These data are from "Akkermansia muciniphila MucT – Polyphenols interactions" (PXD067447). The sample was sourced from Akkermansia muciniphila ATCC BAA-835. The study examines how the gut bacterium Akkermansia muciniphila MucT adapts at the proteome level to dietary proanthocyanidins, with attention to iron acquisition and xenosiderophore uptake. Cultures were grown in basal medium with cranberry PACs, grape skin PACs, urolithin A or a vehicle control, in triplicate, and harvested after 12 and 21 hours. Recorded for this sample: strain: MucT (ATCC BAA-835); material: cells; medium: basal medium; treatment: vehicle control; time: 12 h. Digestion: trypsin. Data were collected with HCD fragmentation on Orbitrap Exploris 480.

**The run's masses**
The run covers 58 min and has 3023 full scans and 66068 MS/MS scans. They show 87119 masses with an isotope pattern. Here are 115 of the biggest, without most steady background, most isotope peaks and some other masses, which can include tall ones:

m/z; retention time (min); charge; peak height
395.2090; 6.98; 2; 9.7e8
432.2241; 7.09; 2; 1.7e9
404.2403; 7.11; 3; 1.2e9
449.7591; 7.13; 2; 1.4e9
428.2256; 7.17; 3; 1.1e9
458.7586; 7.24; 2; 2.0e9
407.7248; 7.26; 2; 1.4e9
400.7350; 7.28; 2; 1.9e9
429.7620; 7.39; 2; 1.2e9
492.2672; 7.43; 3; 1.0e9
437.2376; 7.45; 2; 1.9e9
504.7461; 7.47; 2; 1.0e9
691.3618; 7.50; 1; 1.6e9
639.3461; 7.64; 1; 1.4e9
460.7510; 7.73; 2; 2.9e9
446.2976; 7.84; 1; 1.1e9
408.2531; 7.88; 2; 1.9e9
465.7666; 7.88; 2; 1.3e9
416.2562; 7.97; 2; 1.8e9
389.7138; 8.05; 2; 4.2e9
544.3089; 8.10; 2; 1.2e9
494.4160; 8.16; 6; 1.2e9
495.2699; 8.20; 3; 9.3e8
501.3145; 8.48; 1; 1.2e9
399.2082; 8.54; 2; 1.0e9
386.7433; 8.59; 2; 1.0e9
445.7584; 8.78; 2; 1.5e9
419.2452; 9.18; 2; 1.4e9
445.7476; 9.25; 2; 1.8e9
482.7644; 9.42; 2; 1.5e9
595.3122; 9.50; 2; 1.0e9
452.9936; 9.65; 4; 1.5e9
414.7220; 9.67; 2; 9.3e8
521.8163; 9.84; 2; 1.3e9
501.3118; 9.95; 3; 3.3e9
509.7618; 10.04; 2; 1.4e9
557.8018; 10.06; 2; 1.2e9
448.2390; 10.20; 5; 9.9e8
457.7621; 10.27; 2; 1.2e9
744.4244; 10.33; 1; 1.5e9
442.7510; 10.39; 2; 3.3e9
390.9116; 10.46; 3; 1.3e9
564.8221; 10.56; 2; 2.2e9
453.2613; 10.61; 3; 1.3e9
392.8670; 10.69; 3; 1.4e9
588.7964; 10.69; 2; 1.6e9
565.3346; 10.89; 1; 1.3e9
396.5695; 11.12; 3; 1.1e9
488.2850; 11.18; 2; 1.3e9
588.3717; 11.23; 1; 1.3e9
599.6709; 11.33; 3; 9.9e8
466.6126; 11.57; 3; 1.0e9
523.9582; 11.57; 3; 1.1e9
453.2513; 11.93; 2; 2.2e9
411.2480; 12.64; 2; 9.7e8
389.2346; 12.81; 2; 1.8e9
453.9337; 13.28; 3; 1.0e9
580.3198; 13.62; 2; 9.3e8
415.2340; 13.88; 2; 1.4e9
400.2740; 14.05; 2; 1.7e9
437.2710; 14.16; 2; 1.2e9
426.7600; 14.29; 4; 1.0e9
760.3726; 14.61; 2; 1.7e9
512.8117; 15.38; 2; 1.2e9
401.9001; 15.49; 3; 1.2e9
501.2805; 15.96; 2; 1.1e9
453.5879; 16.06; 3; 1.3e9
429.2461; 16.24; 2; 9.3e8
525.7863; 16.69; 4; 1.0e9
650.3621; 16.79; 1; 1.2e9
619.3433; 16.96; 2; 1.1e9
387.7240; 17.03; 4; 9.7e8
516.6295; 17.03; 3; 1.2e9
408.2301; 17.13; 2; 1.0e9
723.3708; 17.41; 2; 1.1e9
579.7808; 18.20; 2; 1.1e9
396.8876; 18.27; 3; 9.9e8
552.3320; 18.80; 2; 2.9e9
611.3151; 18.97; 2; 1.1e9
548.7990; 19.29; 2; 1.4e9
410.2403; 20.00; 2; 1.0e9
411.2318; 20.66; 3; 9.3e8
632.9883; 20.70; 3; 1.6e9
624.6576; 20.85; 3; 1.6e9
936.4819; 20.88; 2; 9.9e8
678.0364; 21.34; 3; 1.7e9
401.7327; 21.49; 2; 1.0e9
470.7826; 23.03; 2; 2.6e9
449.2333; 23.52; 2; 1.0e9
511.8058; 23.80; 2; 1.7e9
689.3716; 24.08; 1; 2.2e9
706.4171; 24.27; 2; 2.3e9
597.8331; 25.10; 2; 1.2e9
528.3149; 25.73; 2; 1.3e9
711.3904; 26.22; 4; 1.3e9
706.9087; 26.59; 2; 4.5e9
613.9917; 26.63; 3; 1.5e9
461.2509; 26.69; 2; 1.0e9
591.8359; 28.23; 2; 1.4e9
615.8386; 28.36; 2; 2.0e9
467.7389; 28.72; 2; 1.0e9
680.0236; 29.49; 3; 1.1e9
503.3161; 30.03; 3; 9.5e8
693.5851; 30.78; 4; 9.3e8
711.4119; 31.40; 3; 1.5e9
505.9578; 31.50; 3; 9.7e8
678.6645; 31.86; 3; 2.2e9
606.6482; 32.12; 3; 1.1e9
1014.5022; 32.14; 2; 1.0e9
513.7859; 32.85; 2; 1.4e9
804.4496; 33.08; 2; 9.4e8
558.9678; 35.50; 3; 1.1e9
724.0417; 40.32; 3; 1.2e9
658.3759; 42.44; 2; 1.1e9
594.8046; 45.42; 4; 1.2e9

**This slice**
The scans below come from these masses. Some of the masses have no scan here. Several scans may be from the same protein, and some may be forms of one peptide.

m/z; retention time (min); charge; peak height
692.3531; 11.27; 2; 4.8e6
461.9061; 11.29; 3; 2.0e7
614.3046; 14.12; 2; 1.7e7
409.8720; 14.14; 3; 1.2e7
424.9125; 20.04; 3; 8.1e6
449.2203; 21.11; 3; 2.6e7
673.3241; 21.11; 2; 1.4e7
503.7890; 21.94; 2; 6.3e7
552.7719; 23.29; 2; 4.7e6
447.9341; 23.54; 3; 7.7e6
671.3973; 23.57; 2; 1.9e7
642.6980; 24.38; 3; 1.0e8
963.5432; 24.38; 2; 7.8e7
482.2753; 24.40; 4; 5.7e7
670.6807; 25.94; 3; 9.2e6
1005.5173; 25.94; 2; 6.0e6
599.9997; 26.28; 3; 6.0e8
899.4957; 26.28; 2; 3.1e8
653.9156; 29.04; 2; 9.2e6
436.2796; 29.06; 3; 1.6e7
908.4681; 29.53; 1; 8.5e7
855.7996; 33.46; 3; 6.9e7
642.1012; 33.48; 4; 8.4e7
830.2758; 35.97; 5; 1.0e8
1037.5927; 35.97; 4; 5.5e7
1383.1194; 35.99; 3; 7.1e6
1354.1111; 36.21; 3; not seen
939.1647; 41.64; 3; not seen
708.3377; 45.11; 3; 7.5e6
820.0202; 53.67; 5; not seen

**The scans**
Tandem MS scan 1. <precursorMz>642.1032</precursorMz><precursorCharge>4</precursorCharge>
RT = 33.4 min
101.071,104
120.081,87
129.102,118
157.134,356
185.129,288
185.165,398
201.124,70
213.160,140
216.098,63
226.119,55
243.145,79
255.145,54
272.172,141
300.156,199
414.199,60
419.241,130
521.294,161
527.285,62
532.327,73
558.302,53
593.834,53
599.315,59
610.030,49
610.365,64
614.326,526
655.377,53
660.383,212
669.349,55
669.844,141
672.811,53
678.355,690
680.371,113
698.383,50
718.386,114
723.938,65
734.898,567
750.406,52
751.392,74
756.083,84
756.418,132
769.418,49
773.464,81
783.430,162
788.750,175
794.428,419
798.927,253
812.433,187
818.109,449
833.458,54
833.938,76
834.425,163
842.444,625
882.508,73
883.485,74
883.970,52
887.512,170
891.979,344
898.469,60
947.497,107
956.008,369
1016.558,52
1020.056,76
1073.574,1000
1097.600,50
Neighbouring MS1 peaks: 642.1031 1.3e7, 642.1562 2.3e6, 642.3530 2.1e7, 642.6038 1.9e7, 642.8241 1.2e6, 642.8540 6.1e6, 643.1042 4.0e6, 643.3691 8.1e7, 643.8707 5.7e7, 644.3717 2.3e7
Annotated peaks: 272.172 (y2), 558.302 (y5), 521.294 (y9^2+), 614.326 (y11^2+), 678.355 (y12^2+), 734.898 (y13^2+), 798.927 (y14^2+), 842.444 (y15^2+), 891.979 (y16^2+), 956.008 (y17^2+), 1020.056 (y18^2+), 680.371 (y18^3+), 718.386 (y19^3+), 756.083 (y20^3+), 794.428 (y21^3+), 818.109 (y22^3+), 185.129 (b2), 300.156 (b3), 527.285 (b5), 655.377 (b6), 783.430 (b7), 882.508 (b8), 1097.600 (b10), 698.383 (b13^2+), 812.433 (b15^2+), 255.145 (y2-NH3), 669.349 (y12-H2O^2+), 669.844 (y12-NH3^2+), 833.938 (y15-NH3^2+), 947.497 (y17-NH3^2+), 157.134 (a2), 216.098 (internal-SQ), 226.119 (internal-QP), 243.145 (internal-NK), 414.199 (internal-ADLN), 101.071 (imm(Q)), 756.418 (y20^3+ 13C)
Putative peptide: IADLNKQVSQLQGEVREVASQPR 99%
Source protein: Uncharacterized protein (Amuc_1426, B2UKX5)

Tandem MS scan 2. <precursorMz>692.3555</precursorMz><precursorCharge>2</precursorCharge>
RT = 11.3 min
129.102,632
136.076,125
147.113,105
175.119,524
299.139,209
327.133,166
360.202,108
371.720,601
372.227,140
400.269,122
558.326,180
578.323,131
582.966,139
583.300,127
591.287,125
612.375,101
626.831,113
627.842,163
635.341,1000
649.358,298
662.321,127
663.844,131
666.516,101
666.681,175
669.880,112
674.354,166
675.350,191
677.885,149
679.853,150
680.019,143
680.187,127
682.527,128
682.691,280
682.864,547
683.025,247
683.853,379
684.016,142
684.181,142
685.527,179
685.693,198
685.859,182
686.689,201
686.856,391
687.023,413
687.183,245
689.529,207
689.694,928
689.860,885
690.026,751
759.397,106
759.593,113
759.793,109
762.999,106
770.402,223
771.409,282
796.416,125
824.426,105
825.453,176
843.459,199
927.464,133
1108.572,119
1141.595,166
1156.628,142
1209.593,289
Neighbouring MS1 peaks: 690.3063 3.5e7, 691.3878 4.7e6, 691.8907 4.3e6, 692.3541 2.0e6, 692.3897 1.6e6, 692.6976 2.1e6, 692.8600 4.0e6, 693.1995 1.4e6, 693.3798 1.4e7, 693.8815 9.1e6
Annotated peaks: 175.119 (y1), 400.269 (y3), 371.720 (y6^2+), 327.133 (b2), 1209.593 (b10), 927.464 (y8-NH3), 299.139 (a2), 683.853 (prec-NH3^2+), 136.076 (imm(Y))
Putative peptide: YYLSDGERPKR 90%
Source protein: FeS assembly protein SufB (Amuc_0488, B2UNV6)

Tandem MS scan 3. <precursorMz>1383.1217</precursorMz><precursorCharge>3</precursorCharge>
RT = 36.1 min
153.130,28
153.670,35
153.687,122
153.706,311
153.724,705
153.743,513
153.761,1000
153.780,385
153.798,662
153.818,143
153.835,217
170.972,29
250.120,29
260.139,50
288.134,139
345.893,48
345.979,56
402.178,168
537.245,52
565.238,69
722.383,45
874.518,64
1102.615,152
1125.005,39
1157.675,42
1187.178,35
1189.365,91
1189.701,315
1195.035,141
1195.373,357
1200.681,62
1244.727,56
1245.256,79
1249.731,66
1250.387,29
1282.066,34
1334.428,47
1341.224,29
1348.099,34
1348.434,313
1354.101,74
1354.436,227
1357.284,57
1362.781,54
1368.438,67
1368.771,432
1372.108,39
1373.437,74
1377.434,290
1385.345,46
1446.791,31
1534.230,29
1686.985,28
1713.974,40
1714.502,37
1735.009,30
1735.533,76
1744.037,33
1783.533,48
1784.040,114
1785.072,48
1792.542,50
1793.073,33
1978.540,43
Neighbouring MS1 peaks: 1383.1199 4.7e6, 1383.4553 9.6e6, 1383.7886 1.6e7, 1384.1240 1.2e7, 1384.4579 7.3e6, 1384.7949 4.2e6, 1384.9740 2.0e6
Annotated peaks: 722.383 (y6), 874.518 (y16^2+), 1244.727 (y23^2+), 1357.284 (y25^2+), 288.134 (b2), 402.178 (b3), 565.238 (b4), 1102.615 (b19^2+), 1200.681 (b21^2+), 1341.224 (b24^2+), 1187.178 (y22-H2O^2+), 1735.009 (y32-NH3^2+), 1783.533 (y33-NH3^2+), 260.139 (a2), 537.245 (a4), 1377.434 (prec-NH3^3+), 1784.040 (y33-NH3^2+ 13C)
Putative peptide: TWNYPPPPVIIRPQPPPPRPVPPSPIPLPVKPSLYRS 90%
Source protein: Uncharacterized protein (Amuc_1426, B2UKX5)

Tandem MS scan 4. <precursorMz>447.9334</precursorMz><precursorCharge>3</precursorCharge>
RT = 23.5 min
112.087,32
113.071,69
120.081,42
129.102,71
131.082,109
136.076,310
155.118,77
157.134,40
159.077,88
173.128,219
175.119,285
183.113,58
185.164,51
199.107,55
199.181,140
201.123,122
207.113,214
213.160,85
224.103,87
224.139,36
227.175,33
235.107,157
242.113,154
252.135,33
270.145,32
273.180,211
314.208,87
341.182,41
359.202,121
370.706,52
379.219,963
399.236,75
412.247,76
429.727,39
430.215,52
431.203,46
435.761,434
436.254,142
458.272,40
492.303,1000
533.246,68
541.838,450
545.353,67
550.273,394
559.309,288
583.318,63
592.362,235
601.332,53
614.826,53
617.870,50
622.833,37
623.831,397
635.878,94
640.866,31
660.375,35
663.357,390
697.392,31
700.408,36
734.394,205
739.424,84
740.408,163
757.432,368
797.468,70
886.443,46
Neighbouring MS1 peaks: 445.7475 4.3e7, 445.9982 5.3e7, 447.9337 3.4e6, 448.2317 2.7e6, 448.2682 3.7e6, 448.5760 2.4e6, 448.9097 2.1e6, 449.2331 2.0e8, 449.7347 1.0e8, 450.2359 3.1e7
Annotated peaks: 175.119 (y1), 545.353 (y4), 273.180 (y4^2+), 660.375 (y5), 757.432 (y6), 379.219 (y6^2+), 435.761 (y7^2+), 492.303 (y8^2+), 541.838 (y9^2+), 592.362 (y10^2+), 635.878 (y11^2+), 159.077 (b2), 739.424 (y6-H2O), 740.408 (y6-NH3), 370.706 (y6-NH3^2+), 242.113 (b3-H2O), 341.182 (b4-H2O), 131.082 (a2), 173.128 (internal-TV-CO), 183.113 (internal-TV-H2O), 185.164 (internal-VL-CO), 199.181 (internal-LI-CO), 201.123 (internal-TV), 213.160 (internal-VL), 227.175 (internal-LI), 314.208 (internal-TVL), 583.318 (internal-PDTIR), 112.087 (imm(R-NH3))
Putative peptide: ASTVLIPDTIRR 99%
Source protein: Endonuclease/exonuclease/phosphatase domain-containing protein (Amuc_1226, B2URG6)

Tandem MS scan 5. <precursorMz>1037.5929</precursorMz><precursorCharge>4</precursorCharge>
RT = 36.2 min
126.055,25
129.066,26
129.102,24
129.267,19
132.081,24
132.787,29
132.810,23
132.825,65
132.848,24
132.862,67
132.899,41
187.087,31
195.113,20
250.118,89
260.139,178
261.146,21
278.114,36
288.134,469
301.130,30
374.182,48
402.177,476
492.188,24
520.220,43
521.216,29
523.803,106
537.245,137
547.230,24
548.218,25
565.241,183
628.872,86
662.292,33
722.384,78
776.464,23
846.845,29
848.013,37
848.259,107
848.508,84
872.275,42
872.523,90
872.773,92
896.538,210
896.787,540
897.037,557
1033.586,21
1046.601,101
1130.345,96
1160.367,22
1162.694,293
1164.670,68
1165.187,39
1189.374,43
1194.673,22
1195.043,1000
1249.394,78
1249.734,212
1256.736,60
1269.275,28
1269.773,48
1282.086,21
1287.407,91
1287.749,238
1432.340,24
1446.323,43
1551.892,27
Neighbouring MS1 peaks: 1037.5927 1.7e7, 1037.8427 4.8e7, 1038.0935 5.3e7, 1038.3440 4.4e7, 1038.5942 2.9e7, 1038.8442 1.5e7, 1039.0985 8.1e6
Same neutral mass as scan 3, in a different charge state and at about the same time. The peaks in common include that scan's b2, b3, b4 and y6.
Annotated peaks: 722.384 (y6), 1046.601 (y9), 523.803 (y9^2+), 1256.736 (y11), 628.872 (y11^2+), 1130.345 (y31^3+), 1162.694 (y32^3+), 1195.043 (y33^3+), 1249.394 (y34^3+), 1287.407 (y35^3+), 288.134 (b2), 402.177 (b3), 565.241 (b4), 662.292 (b5), 547.230 (b4-H2O), 548.218 (b4-NH3), 260.139 (a2), 374.182 (a3), 537.245 (a4), 195.113 (internal-PP), 250.118 (internal-NY-CO), 278.114 (internal-NY), 301.130 (internal-WN), 1249.734 (y34^3+ 13C), 1287.749 (y35^3+ 13C)
Putative peptide: TWNYPPPPVIIRPQPPPPRPVPPSPIPLPVKPSLYRS 60%
Source protein: Uncharacterized protein (Amuc_1426, B2UKX5), if the peptide is right

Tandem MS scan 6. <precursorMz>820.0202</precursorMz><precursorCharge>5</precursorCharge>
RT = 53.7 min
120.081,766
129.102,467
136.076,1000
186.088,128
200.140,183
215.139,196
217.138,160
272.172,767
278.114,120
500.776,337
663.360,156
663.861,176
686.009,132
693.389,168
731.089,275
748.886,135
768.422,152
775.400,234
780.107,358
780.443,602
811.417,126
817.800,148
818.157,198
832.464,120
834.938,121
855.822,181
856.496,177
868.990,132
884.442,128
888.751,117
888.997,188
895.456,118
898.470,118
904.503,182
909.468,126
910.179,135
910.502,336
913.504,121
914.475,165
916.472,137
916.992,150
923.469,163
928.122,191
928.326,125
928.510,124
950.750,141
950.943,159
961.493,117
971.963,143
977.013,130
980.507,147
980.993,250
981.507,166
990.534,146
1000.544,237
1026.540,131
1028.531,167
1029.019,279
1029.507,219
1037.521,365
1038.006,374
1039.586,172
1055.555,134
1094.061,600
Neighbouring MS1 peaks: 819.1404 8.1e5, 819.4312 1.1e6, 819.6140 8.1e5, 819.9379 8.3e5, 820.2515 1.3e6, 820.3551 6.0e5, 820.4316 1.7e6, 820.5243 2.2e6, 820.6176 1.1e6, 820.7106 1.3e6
Annotated peaks: nothing assigned
Putative peptide: none found

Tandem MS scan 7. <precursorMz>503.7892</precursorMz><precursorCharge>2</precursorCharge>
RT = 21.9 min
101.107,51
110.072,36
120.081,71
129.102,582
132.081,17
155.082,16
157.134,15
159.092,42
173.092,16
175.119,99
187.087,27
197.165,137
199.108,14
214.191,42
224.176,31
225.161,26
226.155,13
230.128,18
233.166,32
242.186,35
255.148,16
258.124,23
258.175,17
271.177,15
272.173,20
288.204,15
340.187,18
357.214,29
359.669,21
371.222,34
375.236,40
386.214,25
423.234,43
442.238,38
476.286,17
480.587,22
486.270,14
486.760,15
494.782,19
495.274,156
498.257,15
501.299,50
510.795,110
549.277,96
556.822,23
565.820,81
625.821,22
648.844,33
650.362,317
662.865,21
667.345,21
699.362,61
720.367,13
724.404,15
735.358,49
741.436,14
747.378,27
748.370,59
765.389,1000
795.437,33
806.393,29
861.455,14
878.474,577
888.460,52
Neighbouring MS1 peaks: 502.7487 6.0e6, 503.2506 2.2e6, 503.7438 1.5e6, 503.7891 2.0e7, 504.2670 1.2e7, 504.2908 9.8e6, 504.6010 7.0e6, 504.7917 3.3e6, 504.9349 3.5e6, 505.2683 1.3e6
Annotated peaks: 175.119 (y1), 288.204 (y2), 650.362 (y5), 765.389 (y6), 878.474 (y7), 242.186 (b2), 357.214 (b3), 271.177 (y2-NH3), 747.378 (y6-H2O), 224.176 (b2-H2O), 225.161 (b2-NH3), 340.187 (b3-NH3), 486.270 (b4-H2O), 101.107 (a1), 214.191 (a2), 494.782 (prec-H2O^2+), 495.274 (prec-NH3^2+), 120.081 (imm(F))
Putative peptide: KIDFSQIR 99%
Source protein: FeS assembly protein SufB (Amuc_0488, B2UNV6)

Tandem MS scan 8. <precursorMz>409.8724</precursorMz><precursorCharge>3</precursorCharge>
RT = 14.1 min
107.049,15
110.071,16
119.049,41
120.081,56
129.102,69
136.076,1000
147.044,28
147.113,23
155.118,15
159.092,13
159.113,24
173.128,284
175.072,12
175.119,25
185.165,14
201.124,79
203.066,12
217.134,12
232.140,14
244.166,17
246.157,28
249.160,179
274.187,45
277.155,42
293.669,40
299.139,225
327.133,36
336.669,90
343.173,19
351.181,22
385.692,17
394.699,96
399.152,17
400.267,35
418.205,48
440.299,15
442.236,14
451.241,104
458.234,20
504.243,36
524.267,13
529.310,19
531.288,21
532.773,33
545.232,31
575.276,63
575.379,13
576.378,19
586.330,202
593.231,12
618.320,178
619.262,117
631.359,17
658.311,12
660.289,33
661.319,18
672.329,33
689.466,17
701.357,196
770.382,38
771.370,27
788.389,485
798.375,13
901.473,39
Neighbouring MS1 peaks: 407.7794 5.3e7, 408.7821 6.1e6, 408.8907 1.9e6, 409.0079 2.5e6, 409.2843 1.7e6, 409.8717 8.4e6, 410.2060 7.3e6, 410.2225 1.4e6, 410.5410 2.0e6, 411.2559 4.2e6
Compared with scan 2, this peptide measures about 156.10 Da lighter. Shared peaks include scan 2's b2. Shifted by that mass, divided by the ion's charge: scan 2's y3 to 244.166 (y2 here), y6^2+ to 293.669 (y5^2+ here).
Annotated peaks: 147.113 (y1), 244.166 (y2), 400.267 (y3), 529.310 (y4), 586.330 (y5), 293.669 (y5^2+), 701.357 (y6), 351.181 (y6^2+), 788.389 (y7), 394.699 (y7^2+), 901.473 (y8), 451.241 (y8^2+), 532.773 (y9^2+), 327.133 (b2), 129.102 (y1-H2O), 770.382 (y7-H2O), 771.370 (y7-NH3), 385.692 (y7-H2O^2+), 442.236 (y8-H2O^2+), 299.139 (a2), 173.128 (internal-LS-CO), 175.072 (internal-SD-CO), 201.124 (internal-LS), 203.066 (internal-SD), 249.160 (internal-YL-CO), 277.155 (internal-YL), 343.173 (internal-GER), 136.076 (imm(Y))
Putative peptide: YYLSDGERPK 99%
Source protein: FeS assembly protein SufB (Amuc_0488, B2UNV6)

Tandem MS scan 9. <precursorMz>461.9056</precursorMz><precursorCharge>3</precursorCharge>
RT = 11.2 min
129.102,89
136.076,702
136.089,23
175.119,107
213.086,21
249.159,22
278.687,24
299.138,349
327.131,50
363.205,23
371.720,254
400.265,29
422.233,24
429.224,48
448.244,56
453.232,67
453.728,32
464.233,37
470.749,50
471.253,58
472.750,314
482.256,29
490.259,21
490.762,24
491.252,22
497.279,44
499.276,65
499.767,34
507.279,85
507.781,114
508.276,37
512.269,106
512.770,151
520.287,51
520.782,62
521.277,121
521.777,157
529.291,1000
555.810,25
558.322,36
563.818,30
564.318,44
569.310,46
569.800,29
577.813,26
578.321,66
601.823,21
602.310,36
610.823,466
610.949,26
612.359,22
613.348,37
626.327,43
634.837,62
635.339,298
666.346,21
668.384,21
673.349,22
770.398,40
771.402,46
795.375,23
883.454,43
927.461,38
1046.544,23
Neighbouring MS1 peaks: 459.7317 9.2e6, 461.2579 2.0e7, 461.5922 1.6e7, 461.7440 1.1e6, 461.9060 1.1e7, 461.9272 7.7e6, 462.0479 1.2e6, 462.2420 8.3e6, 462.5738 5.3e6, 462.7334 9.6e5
The same neutral mass as scan 2, at another charge and at about the same time. Shared peaks include that scan's b2, y1, y3 and y6^2+.
Annotated peaks: 175.119 (y1), 400.265 (y3), 278.687 (y4^2+), 371.720 (y6^2+), 472.750 (y8^2+), 529.291 (y9^2+), 610.823 (y10^2+), 327.131 (b2), 668.384 (y5-NH3), 363.205 (y6-NH3^2+), 927.461 (y8-NH3), 464.233 (y8-NH3^2+), 520.287 (y9-H2O^2+), 520.782 (y9-NH3^2+), 601.823 (y10-H2O^2+), 602.310 (y10-NH3^2+), 299.138 (a2), 136.076 (imm(Y))
Putative peptide: YYLSDGERPKR 99%
Source protein: FeS assembly protein SufB (Amuc_0488, B2UNV6)

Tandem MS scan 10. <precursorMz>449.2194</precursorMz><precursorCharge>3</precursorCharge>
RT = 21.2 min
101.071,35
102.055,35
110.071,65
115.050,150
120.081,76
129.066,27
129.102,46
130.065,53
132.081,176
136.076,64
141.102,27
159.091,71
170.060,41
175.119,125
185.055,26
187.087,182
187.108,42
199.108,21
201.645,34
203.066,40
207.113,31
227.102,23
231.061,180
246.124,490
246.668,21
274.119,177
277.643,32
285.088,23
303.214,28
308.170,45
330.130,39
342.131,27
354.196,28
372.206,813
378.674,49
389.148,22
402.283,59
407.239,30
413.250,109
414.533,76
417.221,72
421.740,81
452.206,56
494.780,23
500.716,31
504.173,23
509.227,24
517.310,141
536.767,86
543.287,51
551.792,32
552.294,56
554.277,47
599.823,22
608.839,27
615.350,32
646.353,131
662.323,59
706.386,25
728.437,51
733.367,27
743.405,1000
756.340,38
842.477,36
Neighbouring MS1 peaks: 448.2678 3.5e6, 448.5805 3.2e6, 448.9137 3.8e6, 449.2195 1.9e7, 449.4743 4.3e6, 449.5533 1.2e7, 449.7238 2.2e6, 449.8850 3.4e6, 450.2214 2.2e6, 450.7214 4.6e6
Annotated peaks: 175.119 (y1), 303.214 (y2), 402.283 (y3), 201.645 (y3^2+), 517.310 (y4), 646.353 (y5), 743.405 (y6), 372.206 (y6^2+), 842.477 (y7), 421.740 (y7^2+), 536.767 (y9^2+), 274.119 (b2), 389.148 (b3), 504.173 (b4), 246.124 (a2), 199.108 (internal-PE-CO), 203.066 (internal-DD-CO), 227.102 (internal-PE), 231.061 (internal-DD), 330.130 (internal-DDV), 342.131 (internal-PED), 102.055 (imm(E)), 159.091 (imm(W))
Putative peptide: SWDDVPEDVKR 99%
Source protein: FeS assembly protein SufB (Amuc_0488, B2UNV6)
Likely interfering peptide: GLHVLGEANFSDHGANR/4 at m/z 449.22, with 308.170 (b3), 407.239 (b4), 417.221 (y4), 554.277 (y5), 706.386 (b7), 756.340 (y7)

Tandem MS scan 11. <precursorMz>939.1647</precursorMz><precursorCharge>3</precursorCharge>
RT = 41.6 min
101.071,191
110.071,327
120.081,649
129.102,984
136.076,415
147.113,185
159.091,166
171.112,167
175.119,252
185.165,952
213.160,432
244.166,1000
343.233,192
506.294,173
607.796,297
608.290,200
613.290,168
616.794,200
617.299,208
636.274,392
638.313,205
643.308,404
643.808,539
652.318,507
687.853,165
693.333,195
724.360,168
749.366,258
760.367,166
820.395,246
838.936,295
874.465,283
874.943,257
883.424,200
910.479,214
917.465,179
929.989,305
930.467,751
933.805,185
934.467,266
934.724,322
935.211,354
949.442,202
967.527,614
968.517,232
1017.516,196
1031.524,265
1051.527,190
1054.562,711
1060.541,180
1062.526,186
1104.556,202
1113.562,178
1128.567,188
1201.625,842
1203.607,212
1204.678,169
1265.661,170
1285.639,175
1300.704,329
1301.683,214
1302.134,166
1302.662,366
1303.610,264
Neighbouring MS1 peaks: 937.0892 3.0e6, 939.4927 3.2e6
Annotated peaks: 147.113 (y1), 244.166 (y2), 343.233 (y3), 506.294 (y4), 967.527 (y9), 1054.562 (y10), 1201.625 (y11), 1300.704 (y12), 213.160 (b2), 129.102 (y1-H2O), 1113.562 (b11-NH3), 185.165 (a2), 613.290 (internal-PTGDNK), 120.081 (imm(F)), 136.076 (imm(Y))
Putative peptide: VIPTGDNKFSALNSAVFSGGSFIYVPK 90%
Source protein: FeS assembly protein SufB (Amuc_0488, B2UNV6)

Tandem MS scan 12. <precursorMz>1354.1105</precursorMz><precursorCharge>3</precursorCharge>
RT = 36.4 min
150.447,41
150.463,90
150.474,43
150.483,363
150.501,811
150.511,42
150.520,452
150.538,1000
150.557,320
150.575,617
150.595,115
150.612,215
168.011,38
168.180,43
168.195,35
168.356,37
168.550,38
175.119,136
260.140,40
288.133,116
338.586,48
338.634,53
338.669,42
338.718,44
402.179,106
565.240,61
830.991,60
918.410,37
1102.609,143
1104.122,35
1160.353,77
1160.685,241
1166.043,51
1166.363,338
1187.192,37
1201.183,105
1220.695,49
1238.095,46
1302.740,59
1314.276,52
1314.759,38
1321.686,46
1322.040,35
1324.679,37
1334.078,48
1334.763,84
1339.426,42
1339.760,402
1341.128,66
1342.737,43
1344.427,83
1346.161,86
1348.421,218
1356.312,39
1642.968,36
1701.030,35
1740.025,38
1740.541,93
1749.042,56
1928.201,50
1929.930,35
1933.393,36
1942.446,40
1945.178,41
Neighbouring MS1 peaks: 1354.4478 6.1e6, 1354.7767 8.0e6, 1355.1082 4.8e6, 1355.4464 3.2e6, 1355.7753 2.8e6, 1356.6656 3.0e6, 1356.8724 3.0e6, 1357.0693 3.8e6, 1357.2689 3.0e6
Relative to scan 3, the neutral mass is about 87.03 Da lighter. Shared peaks include scan 3's b2, b3, b4 and b19^2+. Shifted by that mass, divided by the ion's charge: scan 3's y16^2+ to 830.991 (y15^2+ here).
Annotated peaks: 175.119 (y1), 830.991 (y15^2+), 288.133 (b2), 402.179 (b3), 565.240 (b4), 1102.609 (b19^2+), 1642.968 (y15-H2O), 1740.025 (y32-NH3^2+), 260.140 (a2), 1348.421 (prec-NH3^3+), 1740.541 (y32-NH3^2+ 13C)
Putative peptide: TWNYPPPPVIIRPQPPPPRPVPPSPIPLPVKPSLYR 60%
Source protein: Uncharacterized protein (Amuc_1426, B2UKX5), if the peptide is right

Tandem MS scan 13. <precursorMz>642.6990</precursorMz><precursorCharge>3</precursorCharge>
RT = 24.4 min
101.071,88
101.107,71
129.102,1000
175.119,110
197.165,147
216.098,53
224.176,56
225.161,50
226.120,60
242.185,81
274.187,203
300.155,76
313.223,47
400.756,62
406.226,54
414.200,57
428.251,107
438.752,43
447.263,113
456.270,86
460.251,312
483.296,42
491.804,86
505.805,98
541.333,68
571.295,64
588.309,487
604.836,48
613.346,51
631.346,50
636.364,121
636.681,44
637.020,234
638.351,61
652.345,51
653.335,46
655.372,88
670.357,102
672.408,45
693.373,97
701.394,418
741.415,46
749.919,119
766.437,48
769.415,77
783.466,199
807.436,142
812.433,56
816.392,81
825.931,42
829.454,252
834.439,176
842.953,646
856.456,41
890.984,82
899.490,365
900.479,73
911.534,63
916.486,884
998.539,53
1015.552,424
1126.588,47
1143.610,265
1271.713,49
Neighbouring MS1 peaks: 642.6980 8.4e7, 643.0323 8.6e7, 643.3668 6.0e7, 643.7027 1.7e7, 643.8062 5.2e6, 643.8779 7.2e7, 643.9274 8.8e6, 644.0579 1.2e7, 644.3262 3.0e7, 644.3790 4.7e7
Annotated peaks: 175.119 (y1), 274.187 (y2), 460.251 (y4), 588.309 (y5), 701.394 (y6), 829.454 (y7), 916.486 (y8), 1015.552 (y9), 1143.610 (y10), 1271.713 (y11), 636.364 (y11^2+), 693.373 (y12^2+), 749.919 (y13^2+), 807.436 (y14^2+), 842.953 (y15^2+), 899.490 (y16^2+), 242.185 (b2), 313.223 (b3), 428.251 (b4), 541.333 (b5), 655.372 (b6), 783.466 (b7), 911.534 (b8), 456.270 (b8^2+), 505.805 (b9^2+), 613.346 (b11^2+), 812.433 (y7-NH3), 406.226 (y7-H2O^2+), 998.539 (y9-NH3), 1126.588 (y10-NH3), 741.415 (y13-NH3^2+), 834.439 (y15-NH3^2+), 890.984 (y16-NH3^2+), 224.176 (b2-H2O), 225.161 (b2-NH3), 638.351 (b6-NH3), 766.437 (b7-NH3), 447.263 (b8-H2O^2+), 604.836 (b11-NH3^2+), 101.107 (a1), 637.020 (prec-NH3^3+), 216.098 (internal-SQ), 300.155 (internal-IAD), 414.200 (internal-ADLN), 101.071 (imm(Q))
Putative peptide: KIADLNKQVSQLQGEVR 99%
Source protein: Uncharacterized protein (Amuc_1426, B2UKX5)

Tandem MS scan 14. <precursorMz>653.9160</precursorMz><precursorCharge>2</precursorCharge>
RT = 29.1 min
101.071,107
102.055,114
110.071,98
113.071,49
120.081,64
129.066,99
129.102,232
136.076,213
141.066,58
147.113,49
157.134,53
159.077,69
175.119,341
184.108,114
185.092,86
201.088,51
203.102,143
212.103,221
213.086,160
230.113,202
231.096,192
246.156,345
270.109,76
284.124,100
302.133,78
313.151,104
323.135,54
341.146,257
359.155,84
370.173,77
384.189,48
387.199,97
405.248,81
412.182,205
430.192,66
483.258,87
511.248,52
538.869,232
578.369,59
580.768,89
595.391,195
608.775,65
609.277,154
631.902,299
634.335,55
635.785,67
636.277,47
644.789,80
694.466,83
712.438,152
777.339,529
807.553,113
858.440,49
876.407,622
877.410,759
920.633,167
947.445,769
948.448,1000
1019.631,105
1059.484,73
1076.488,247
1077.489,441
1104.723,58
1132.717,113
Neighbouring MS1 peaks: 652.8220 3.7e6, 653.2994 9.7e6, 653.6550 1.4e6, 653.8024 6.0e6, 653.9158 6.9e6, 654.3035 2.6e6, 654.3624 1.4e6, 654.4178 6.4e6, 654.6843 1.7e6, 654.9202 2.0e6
Annotated peaks: 175.119 (y1), 595.391 (y5), 694.466 (y6), 807.553 (y7), 920.633 (y8), 538.869 (y9^2+), 231.096 (b2), 387.199 (b3), 712.438 (b6), 405.248 (b7^2+), 1019.631 (b9), 1132.717 (b10), 578.369 (y5-NH3), 213.086 (b2-H2O), 370.173 (b3-NH3), 483.258 (b4-NH3), 203.102 (a2), 1104.723 (a10), 102.055 (imm(E))
Putative peptide: TERIIVPPIIR 99%
Source protein: Uncharacterized protein (Amuc_1426, B2UKX5)

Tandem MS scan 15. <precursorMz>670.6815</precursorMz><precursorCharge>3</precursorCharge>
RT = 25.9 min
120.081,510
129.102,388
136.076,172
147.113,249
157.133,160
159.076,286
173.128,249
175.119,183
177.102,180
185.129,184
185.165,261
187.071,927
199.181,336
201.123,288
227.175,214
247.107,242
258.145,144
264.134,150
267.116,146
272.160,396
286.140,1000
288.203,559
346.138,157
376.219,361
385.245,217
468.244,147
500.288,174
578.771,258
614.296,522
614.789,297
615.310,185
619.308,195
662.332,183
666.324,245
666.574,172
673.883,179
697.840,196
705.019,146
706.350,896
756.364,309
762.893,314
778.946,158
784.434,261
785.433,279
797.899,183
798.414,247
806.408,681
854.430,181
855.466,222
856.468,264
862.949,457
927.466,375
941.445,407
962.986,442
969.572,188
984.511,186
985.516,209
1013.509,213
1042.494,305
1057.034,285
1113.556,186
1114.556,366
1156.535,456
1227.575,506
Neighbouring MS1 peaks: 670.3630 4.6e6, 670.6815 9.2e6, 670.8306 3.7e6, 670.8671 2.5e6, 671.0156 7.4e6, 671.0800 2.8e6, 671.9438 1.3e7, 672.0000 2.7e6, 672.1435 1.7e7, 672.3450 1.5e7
Annotated peaks: 147.113 (y1), 376.219 (y4), 619.308 (y6), 756.364 (y7), 941.445 (y9), 1042.494 (y10), 1156.535 (y11), 578.771 (y11^2+), 1227.575 (y12), 614.296 (y12^2+), 706.350 (y14^2+), 762.893 (y15^2+), 806.408 (y16^2+), 862.949 (y17^2+), 187.071 (b2), 286.140 (b3), 129.102 (y1-H2O), 201.123 (y2-NH3), 697.840 (y14-NH3^2+), 797.899 (y16-NH3^2+), 854.430 (y17-NH3^2+), 468.244 (b5-H2O), 159.076 (a2), 258.145 (a3), 157.133 (internal-IA-CO), 185.129 (internal-IA), 272.160 (internal-SIA), 385.245 (internal-ISIA)
Putative peptide: GEVISIALANTGQHQDTGAK 99%
Source protein: FeS assembly protein SufB (Amuc_0488, B2UNV6)

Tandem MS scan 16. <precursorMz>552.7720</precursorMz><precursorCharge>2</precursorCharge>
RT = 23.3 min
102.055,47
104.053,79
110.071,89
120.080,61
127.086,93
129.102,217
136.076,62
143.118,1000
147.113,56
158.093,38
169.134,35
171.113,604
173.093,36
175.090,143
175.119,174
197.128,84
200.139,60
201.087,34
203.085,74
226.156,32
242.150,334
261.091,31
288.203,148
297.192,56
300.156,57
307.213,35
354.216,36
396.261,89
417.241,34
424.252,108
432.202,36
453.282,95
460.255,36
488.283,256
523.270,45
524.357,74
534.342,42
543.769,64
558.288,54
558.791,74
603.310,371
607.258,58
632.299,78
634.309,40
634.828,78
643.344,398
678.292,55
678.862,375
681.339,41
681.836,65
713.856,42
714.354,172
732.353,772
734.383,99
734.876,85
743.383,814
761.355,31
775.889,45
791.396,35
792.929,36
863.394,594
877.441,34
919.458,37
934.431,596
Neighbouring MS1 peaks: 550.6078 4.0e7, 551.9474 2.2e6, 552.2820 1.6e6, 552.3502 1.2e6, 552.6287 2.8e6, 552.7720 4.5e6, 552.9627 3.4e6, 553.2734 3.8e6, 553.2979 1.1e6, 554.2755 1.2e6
Annotated peaks: 175.119 (y1), 288.203 (y2), 488.283 (y4), 603.310 (y5), 732.353 (y6), 863.394 (y7), 432.202 (y7^2+), 934.431 (y8), 171.113 (b2), 242.150 (b3), 158.093 (y1-NH3), 143.118 (a2), 543.769 (prec-H2O^2+), 173.093 (internal-AE-CO), 175.090 (internal-AM-CO), 201.087 (internal-AE), 203.085 (internal-AM), 261.091 (internal-ME), 102.055 (imm(E)), 104.053 (imm(M))
Putative peptide: GLAMEDAEIR 99%
Source protein: FeS assembly protein SufB (Amuc_0488, B2UNV6)

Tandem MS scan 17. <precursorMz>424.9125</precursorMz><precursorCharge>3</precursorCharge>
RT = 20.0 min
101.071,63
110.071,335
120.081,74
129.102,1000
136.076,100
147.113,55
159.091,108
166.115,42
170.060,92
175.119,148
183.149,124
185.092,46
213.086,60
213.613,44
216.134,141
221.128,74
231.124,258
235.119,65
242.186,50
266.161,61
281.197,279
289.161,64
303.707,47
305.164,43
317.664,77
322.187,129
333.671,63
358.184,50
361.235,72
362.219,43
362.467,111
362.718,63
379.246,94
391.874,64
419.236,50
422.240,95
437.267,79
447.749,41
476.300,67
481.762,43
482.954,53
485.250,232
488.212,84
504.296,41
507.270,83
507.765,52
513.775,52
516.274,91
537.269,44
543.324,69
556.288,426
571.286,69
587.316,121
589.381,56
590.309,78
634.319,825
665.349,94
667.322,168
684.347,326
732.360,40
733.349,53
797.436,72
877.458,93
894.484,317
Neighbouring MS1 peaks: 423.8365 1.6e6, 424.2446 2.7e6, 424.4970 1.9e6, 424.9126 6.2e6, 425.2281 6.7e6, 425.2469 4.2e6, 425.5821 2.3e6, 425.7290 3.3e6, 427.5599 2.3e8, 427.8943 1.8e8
Annotated peaks: 175.119 (y1), 322.187 (y2), 485.250 (y3), 556.288 (y4), 684.347 (y5), 797.436 (y6), 894.484 (y7), 447.749 (y7^2+), 516.274 (y8^2+), 242.186 (b2), 379.246 (b3), 476.300 (b4), 589.381 (b5), 305.164 (y2-NH3), 667.322 (y5-NH3), 877.458 (y7-NH3), 507.765 (y8-NH3^2+), 361.235 (b3-H2O), 362.219 (b3-NH3), 419.236 (prec-NH3^3+), 101.071 (imm(Q)), 110.071 (imm(H)), 120.081 (imm(F)), 136.076 (imm(Y))
Putative peptide: LKHPLQAYFR 99%
Source protein: FeS assembly protein SufB (Amuc_0488, B2UNV6)

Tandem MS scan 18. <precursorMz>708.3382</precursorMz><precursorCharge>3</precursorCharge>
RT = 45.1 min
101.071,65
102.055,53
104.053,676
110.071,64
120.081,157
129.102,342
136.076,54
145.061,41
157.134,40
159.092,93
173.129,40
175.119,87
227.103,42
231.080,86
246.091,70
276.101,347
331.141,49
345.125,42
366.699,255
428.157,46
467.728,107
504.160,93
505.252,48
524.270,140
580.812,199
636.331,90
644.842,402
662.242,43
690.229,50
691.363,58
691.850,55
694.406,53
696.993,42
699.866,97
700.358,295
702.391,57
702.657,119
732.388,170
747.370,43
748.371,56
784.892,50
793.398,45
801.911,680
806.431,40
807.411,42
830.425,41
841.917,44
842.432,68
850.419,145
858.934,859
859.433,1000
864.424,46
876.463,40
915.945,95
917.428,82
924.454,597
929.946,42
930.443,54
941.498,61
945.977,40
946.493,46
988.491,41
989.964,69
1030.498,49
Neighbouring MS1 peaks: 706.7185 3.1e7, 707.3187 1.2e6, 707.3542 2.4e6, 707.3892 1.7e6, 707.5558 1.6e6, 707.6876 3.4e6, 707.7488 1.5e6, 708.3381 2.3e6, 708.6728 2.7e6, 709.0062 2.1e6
Annotated peaks: 175.119 (y1), 505.252 (y4), 732.388 (y6), 366.699 (y6^2+), 467.728 (y8^2+), 524.270 (y9^2+), 580.812 (y10^2+), 644.842 (y11^2+), 801.911 (y13^2+), 858.934 (y14^2+), 924.454 (y15^2+), 989.964 (y16^2+), 145.061 (b2), 276.101 (b3), 917.428 (y8-NH3), 1030.498 (y9-NH3), 636.331 (y11-NH3^2+), 699.866 (y12-H2O^2+), 700.358 (y12-NH3^2+), 793.398 (y13-NH3^2+), 850.419 (y14-NH3^2+), 915.945 (y15-NH3^2+), 504.160 (b5-NH3), 702.657 (prec-NH3^3+), 246.091 (internal-MN), 331.141 (internal-WGS), 101.071 (imm(Q)), 104.053 (imm(M)), 159.092 (imm(W)), 859.433 (y14^2+ 13C)
Putative peptide: SGMMNWQQLLSDARWGSR 99%
Source protein: Deoxyguanosinetriphosphate triphosphohydrolase (CXU09_11230, A0AAP8NJE4)

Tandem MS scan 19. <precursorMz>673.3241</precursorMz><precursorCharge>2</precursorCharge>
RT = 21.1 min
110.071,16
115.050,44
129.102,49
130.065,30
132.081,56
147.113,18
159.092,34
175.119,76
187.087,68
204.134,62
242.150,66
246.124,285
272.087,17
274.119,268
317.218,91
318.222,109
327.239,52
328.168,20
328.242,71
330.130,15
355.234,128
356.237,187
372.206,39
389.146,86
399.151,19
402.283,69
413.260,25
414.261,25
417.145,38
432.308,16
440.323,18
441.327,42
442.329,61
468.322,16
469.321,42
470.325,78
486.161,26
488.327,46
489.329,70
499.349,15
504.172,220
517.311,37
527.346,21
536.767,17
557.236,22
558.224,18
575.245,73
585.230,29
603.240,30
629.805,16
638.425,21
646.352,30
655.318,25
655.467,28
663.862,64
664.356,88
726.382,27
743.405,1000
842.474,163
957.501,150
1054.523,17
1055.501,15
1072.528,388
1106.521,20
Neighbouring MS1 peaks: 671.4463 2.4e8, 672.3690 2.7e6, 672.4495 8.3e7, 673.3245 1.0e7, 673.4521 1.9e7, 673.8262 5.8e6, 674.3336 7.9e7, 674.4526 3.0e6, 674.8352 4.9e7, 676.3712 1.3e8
Same neutral mass as scan 10, in a different charge state and at about the same time. The peaks in common include that scan's y1, y3, y4, y5, y6, y6^2+, y7 and y9^2+.
Annotated peaks: 175.119 (y1), 402.283 (y3), 517.311 (y4), 646.352 (y5), 743.405 (y6), 372.206 (y6^2+), 842.474 (y7), 957.501 (y8), 1072.528 (y9), 536.767 (y9^2+), 629.805 (y10^2+), 274.119 (b2), 389.146 (b3), 504.172 (b4), 603.240 (b5), 726.382 (y6-NH3), 1054.523 (y9-H2O), 1055.501 (y9-NH3), 486.161 (b4-H2O), 585.230 (b5-H2O), 246.124 (a2), 575.245 (a5), 330.130 (internal-DDV), 159.092 (imm(W))
Putative peptide: SWDDVPEDVKR 99%
Source protein: FeS assembly protein SufB (Amuc_0488, B2UNV6)

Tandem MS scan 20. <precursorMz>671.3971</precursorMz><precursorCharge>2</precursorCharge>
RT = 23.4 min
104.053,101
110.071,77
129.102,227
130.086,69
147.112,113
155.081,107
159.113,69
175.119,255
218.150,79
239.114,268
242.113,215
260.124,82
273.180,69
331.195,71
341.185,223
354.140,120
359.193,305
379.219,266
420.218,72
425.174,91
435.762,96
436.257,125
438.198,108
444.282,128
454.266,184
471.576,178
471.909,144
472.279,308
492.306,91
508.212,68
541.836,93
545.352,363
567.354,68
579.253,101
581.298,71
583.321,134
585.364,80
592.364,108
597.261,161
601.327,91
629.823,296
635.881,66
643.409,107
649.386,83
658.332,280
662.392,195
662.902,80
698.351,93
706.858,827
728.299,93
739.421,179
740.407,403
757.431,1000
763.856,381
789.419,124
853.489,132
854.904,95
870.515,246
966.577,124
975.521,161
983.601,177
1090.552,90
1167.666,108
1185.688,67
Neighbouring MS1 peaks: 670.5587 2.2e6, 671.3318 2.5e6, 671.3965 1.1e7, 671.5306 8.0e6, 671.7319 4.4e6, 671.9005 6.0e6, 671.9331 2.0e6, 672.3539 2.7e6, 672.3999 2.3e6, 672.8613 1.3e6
Same neutral mass as scan 4, in a different charge state and at about the same time. The peaks in common include scan 4's y4, y6, y6^2+, y7^2+, y8^2+, y9^2+, y10^2+ and y11^2+.
Annotated peaks: 175.119 (y1), 545.352 (y4), 757.431 (y6), 379.219 (y6^2+), 870.515 (y7), 435.762 (y7^2+), 983.601 (y8), 492.306 (y8^2+), 541.836 (y9^2+), 592.364 (y10^2+), 635.881 (y11^2+), 260.124 (b3), 359.193 (b4), 472.279 (b5), 585.364 (b6), 1167.666 (b11), 739.421 (y6-H2O), 740.407 (y6-NH3), 853.489 (y7-NH3), 966.577 (y8-NH3), 242.113 (b3-H2O), 341.185 (b4-H2O), 454.266 (b5-H2O), 567.354 (b6-H2O), 331.195 (a4), 444.282 (a5), 662.392 (prec-H2O^2+), 583.321 (internal-PDTIR)
Putative peptide: ASTVLIPDTIRR 99%
Source protein: Endonuclease/exonuclease/phosphatase domain-containing protein (Amuc_1226, B2URG6)
Likely interfering peptide: THDATAMTAAERGVNISVDPGPADSVSARDAAAK/5 at m/z 671.33, with 147.112 (y1), 218.150 (y2), 239.114 (b2), 354.140 (b3), 597.261 (b6), 728.299 (b7), 789.419 (y8), 975.521 (y10), 1090.552 (y11)

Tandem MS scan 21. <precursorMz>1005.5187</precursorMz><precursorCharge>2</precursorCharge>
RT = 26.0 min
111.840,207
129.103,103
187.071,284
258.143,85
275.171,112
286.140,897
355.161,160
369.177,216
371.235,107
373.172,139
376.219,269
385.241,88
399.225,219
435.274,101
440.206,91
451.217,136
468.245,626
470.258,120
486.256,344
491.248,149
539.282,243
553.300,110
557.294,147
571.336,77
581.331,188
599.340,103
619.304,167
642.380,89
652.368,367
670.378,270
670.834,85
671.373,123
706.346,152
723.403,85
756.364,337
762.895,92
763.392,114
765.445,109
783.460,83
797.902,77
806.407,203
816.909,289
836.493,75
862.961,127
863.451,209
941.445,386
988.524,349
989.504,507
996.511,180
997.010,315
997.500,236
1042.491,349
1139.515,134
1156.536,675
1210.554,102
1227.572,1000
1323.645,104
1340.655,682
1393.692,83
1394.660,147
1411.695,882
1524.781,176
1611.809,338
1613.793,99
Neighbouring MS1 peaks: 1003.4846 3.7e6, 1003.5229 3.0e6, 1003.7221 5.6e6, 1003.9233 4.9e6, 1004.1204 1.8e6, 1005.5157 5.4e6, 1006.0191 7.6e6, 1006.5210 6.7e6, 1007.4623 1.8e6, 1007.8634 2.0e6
Same neutral mass as scan 15, in a different charge state and at about the same time. The peaks in common include scan 15's y7, y9, y10, y11, y12, y14^2+, y15^2+ and y16^2+.
Annotated peaks: 275.171 (y3), 376.219 (y4), 491.248 (y5), 619.304 (y6), 756.364 (y7), 941.445 (y9), 1042.491 (y10), 1156.536 (y11), 1227.572 (y12), 1340.655 (y13), 670.834 (y13^2+), 1411.695 (y14), 706.346 (y14^2+), 1524.781 (y15), 762.895 (y15^2+), 1611.809 (y16), 806.407 (y16^2+), 187.071 (b2), 286.140 (b3), 399.225 (b4), 486.256 (b5), 599.340 (b6), 670.378 (b7), 783.460 (b8), 129.103 (y1-H2O), 1139.515 (y11-NH3), 1210.554 (y12-NH3), 1393.692 (y14-H2O), 1394.660 (y14-NH3), 797.902 (y16-NH3^2+), 468.245 (b5-H2O), 581.331 (b6-H2O), 652.368 (b7-H2O), 765.445 (b8-H2O), 836.493 (b9-H2O), 258.143 (a3), 642.380 (a7), 996.511 (prec-H2O^2+), 997.010 (prec-NH3^2+), 763.392 (y15^2+ 13C)
Putative peptide: GEVISIALANTGQHQDTGAK 99%
Source protein: FeS assembly protein SufB (Amuc_0488, B2UNV6)

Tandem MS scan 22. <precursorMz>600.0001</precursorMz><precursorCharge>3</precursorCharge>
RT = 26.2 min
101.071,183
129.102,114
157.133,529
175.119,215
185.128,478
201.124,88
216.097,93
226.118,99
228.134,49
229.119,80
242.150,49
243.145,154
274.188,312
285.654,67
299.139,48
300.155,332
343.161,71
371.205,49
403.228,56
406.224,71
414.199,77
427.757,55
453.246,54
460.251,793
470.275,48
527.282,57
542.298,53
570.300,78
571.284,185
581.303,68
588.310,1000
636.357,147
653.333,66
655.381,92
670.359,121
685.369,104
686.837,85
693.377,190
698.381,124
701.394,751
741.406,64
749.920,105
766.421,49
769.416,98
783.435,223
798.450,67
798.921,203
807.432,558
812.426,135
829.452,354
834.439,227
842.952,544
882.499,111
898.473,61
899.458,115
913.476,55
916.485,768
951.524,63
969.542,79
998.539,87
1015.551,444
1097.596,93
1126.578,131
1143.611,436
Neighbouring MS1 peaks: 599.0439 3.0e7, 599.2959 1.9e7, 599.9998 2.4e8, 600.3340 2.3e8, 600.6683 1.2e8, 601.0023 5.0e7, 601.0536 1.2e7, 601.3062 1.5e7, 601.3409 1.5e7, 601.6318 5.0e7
Against scan 13, the neutral mass is about 128.10 Da lighter. Shared peaks include that scan's y8, y9, y10, y11^2+, y12^2+, y13^2+, y14^2+ and y15^2+. Moved by the same mass: scan 13's b3 to 185.128 (b2 here), b4 to 300.155 (b3 here), b6 to 527.282 (b5 here), b7 to 655.381 (b6 here), b8 to 783.435 (b7 here).
Annotated peaks: 175.119 (y1), 274.188 (y2), 403.228 (y3), 460.251 (y4), 588.310 (y5), 701.394 (y6), 829.452 (y7), 916.485 (y8), 1015.551 (y9), 1143.611 (y10), 636.357 (y11^2+), 693.377 (y12^2+), 749.920 (y13^2+), 807.432 (y14^2+), 842.952 (y15^2+), 185.128 (b2), 300.155 (b3), 527.282 (b5), 655.381 (b6), 783.435 (b7), 882.499 (b8), 969.542 (b9), 1097.596 (b10), 698.381 (b13^2+), 570.300 (y5-H2O), 571.284 (y5-NH3), 285.654 (y5-H2O^2+), 406.224 (y7-H2O^2+), 898.473 (y8-H2O), 899.458 (y8-NH3), 1126.578 (y10-NH3), 741.406 (y13-NH3^2+), 798.921 (y14-NH3^2+), 834.439 (y15-NH3^2+), 951.524 (b9-H2O), 157.133 (a2), 201.124 (internal-DL-CO), 216.097 (internal-SQ), 228.134 (internal-LN), 229.119 (internal-DL), 242.150 (internal-QL), 243.145 (internal-NK), 343.161 (internal-DLN), 371.205 (internal-NKQ), 414.199 (internal-ADLN), 470.275 (internal-NKQV), 101.071 (imm(Q))
Putative peptide: IADLNKQVSQLQGEVR 99%
Source protein: Uncharacterized protein (Amuc_1426, B2UKX5)

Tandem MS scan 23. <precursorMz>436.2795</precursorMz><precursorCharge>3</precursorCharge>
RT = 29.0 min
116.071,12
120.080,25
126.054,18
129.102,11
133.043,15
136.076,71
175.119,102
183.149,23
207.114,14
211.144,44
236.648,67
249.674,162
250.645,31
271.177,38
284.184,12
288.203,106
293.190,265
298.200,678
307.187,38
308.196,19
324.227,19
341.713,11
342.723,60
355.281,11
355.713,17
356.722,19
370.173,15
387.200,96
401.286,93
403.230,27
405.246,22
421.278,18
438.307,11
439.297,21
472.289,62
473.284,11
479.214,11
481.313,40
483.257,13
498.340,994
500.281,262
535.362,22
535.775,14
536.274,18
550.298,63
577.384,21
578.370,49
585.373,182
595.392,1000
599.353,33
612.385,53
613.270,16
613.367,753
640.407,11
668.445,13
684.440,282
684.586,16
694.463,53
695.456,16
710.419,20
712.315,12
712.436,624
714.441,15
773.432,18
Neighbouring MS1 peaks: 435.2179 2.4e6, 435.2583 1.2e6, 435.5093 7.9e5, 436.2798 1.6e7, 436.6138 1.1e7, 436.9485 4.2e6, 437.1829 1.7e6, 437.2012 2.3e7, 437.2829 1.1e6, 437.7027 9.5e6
Same neutral mass as scan 14, in a different charge state and at about the same time. Shared peaks include that scan's b3, b6, b7^2+, y1, y5 and y6.
Annotated peaks: 175.119 (y1), 288.203 (y2), 401.286 (y3), 498.340 (y4), 249.674 (y4^2+), 595.392 (y5), 298.200 (y5^2+), 694.463 (y6), 387.200 (b3), 500.281 (b4), 250.645 (b4^2+), 613.367 (b5), 307.187 (b5^2+), 712.436 (b6), 356.722 (b6^2+), 405.246 (b7^2+), 271.177 (y2-NH3), 481.313 (y4-NH3), 578.370 (y5-NH3), 370.173 (b3-NH3), 483.257 (b4-NH3), 472.289 (a4), 585.373 (a5), 684.440 (a6), 183.149 (internal-PI-CO), 211.144 (internal-PI), 308.196 (internal-PPI), 324.227 (internal-PII), 421.278 (internal-PPII)
Putative peptide: TERIIVPPIIR 99%
Source protein: Uncharacterized protein (Amuc_1426, B2UKX5)

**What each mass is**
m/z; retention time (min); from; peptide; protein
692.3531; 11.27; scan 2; YYLSDGERPKR; FeS assembly protein SufB (B2UNV6)
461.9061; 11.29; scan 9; YYLSDGERPKR; FeS assembly protein SufB (B2UNV6)
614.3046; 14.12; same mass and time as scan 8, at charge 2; YYLSDGERPK; FeS assembly protein SufB (B2UNV6)
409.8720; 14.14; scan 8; YYLSDGERPK; FeS assembly protein SufB (B2UNV6)
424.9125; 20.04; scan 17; LKHPLQAYFR; FeS assembly protein SufB (B2UNV6)
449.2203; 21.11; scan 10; SWDDVPEDVKR; FeS assembly protein SufB (B2UNV6)
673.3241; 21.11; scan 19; SWDDVPEDVKR; FeS assembly protein SufB (B2UNV6)
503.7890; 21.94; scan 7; KIDFSQIR; FeS assembly protein SufB (B2UNV6)
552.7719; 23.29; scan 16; GLAMEDAEIR; FeS assembly protein SufB (B2UNV6)
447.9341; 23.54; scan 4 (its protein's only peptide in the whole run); ASTVLIPDTIRR; Endonuclease/exonuclease/phosphatase domain-containing protein (B2URG6) (rests on one peptide)
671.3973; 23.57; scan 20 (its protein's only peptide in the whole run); ASTVLIPDTIRR; Endonuclease/exonuclease/phosphatase domain-containing protein (B2URG6) (rests on one peptide)
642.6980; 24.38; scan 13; KIADLNKQVSQLQGEVR; Uncharacterized protein (B2UKX5)
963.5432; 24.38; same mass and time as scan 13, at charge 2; KIADLNKQVSQLQGEVR; Uncharacterized protein (B2UKX5)
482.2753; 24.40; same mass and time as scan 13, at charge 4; KIADLNKQVSQLQGEVR; Uncharacterized protein (B2UKX5)
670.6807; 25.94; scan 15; GEVISIALANTGQHQDTGAK; FeS assembly protein SufB (B2UNV6)
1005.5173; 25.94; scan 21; GEVISIALANTGQHQDTGAK; FeS assembly protein SufB (B2UNV6)
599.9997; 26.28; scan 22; IADLNKQVSQLQGEVR; Uncharacterized protein (B2UKX5)
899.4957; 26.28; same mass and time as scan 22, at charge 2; IADLNKQVSQLQGEVR; Uncharacterized protein (B2UKX5)
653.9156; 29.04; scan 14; TERIIVPPIIR; Uncharacterized protein (B2UKX5)
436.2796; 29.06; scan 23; TERIIVPPIIR; Uncharacterized protein (B2UKX5)
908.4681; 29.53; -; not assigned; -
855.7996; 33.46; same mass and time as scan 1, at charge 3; IADLNKQVSQLQGEVREVASQPR; Uncharacterized protein (B2UKX5)
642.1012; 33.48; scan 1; IADLNKQVSQLQGEVREVASQPR; Uncharacterized protein (B2UKX5)
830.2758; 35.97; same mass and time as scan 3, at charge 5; TWNYPPPPVIIRPQPPPPRPVPPSPIPLPVKPSLYRS; Uncharacterized protein (B2UKX5)
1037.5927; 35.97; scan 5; TWNYPPPPVIIRPQPPPPRPVPPSPIPLPVKPSLYRS (uncertain); Uncharacterized protein (B2UKX5), if the peptide is right
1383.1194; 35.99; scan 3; TWNYPPPPVIIRPQPPPPRPVPPSPIPLPVKPSLYRS; Uncharacterized protein (B2UKX5)
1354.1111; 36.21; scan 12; TWNYPPPPVIIRPQPPPPRPVPPSPIPLPVKPSLYR (uncertain); Uncharacterized protein (B2UKX5), if the peptide is right
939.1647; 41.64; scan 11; VIPTGDNKFSALNSAVFSGGSFIYVPK; FeS assembly protein SufB (B2UNV6)
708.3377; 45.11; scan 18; SGMMNWQQLLSDARWGSR; Deoxyguanosinetriphosphate triphosphohydrolase (A0AAP8NJE4)
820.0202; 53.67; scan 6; not assigned; -

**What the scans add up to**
- Scans 1, 3, 13, 14, 22 and 23: 5 peptides of Uncharacterized protein (Amuc_1426, B2UKX5). These scans cover residues 206-277 of its 277 residues. Scans 5 and 12 may belong here too.
- Scans 2, 7, 8, 9, 10, 11, 15, 16, 17, 19 and 21: 8 peptides of FeS assembly protein SufB (Amuc_0488, B2UNV6). These scans cover residues 85-114, 177-203, 207-216, 289-298 and 324-343 of its 478 residues.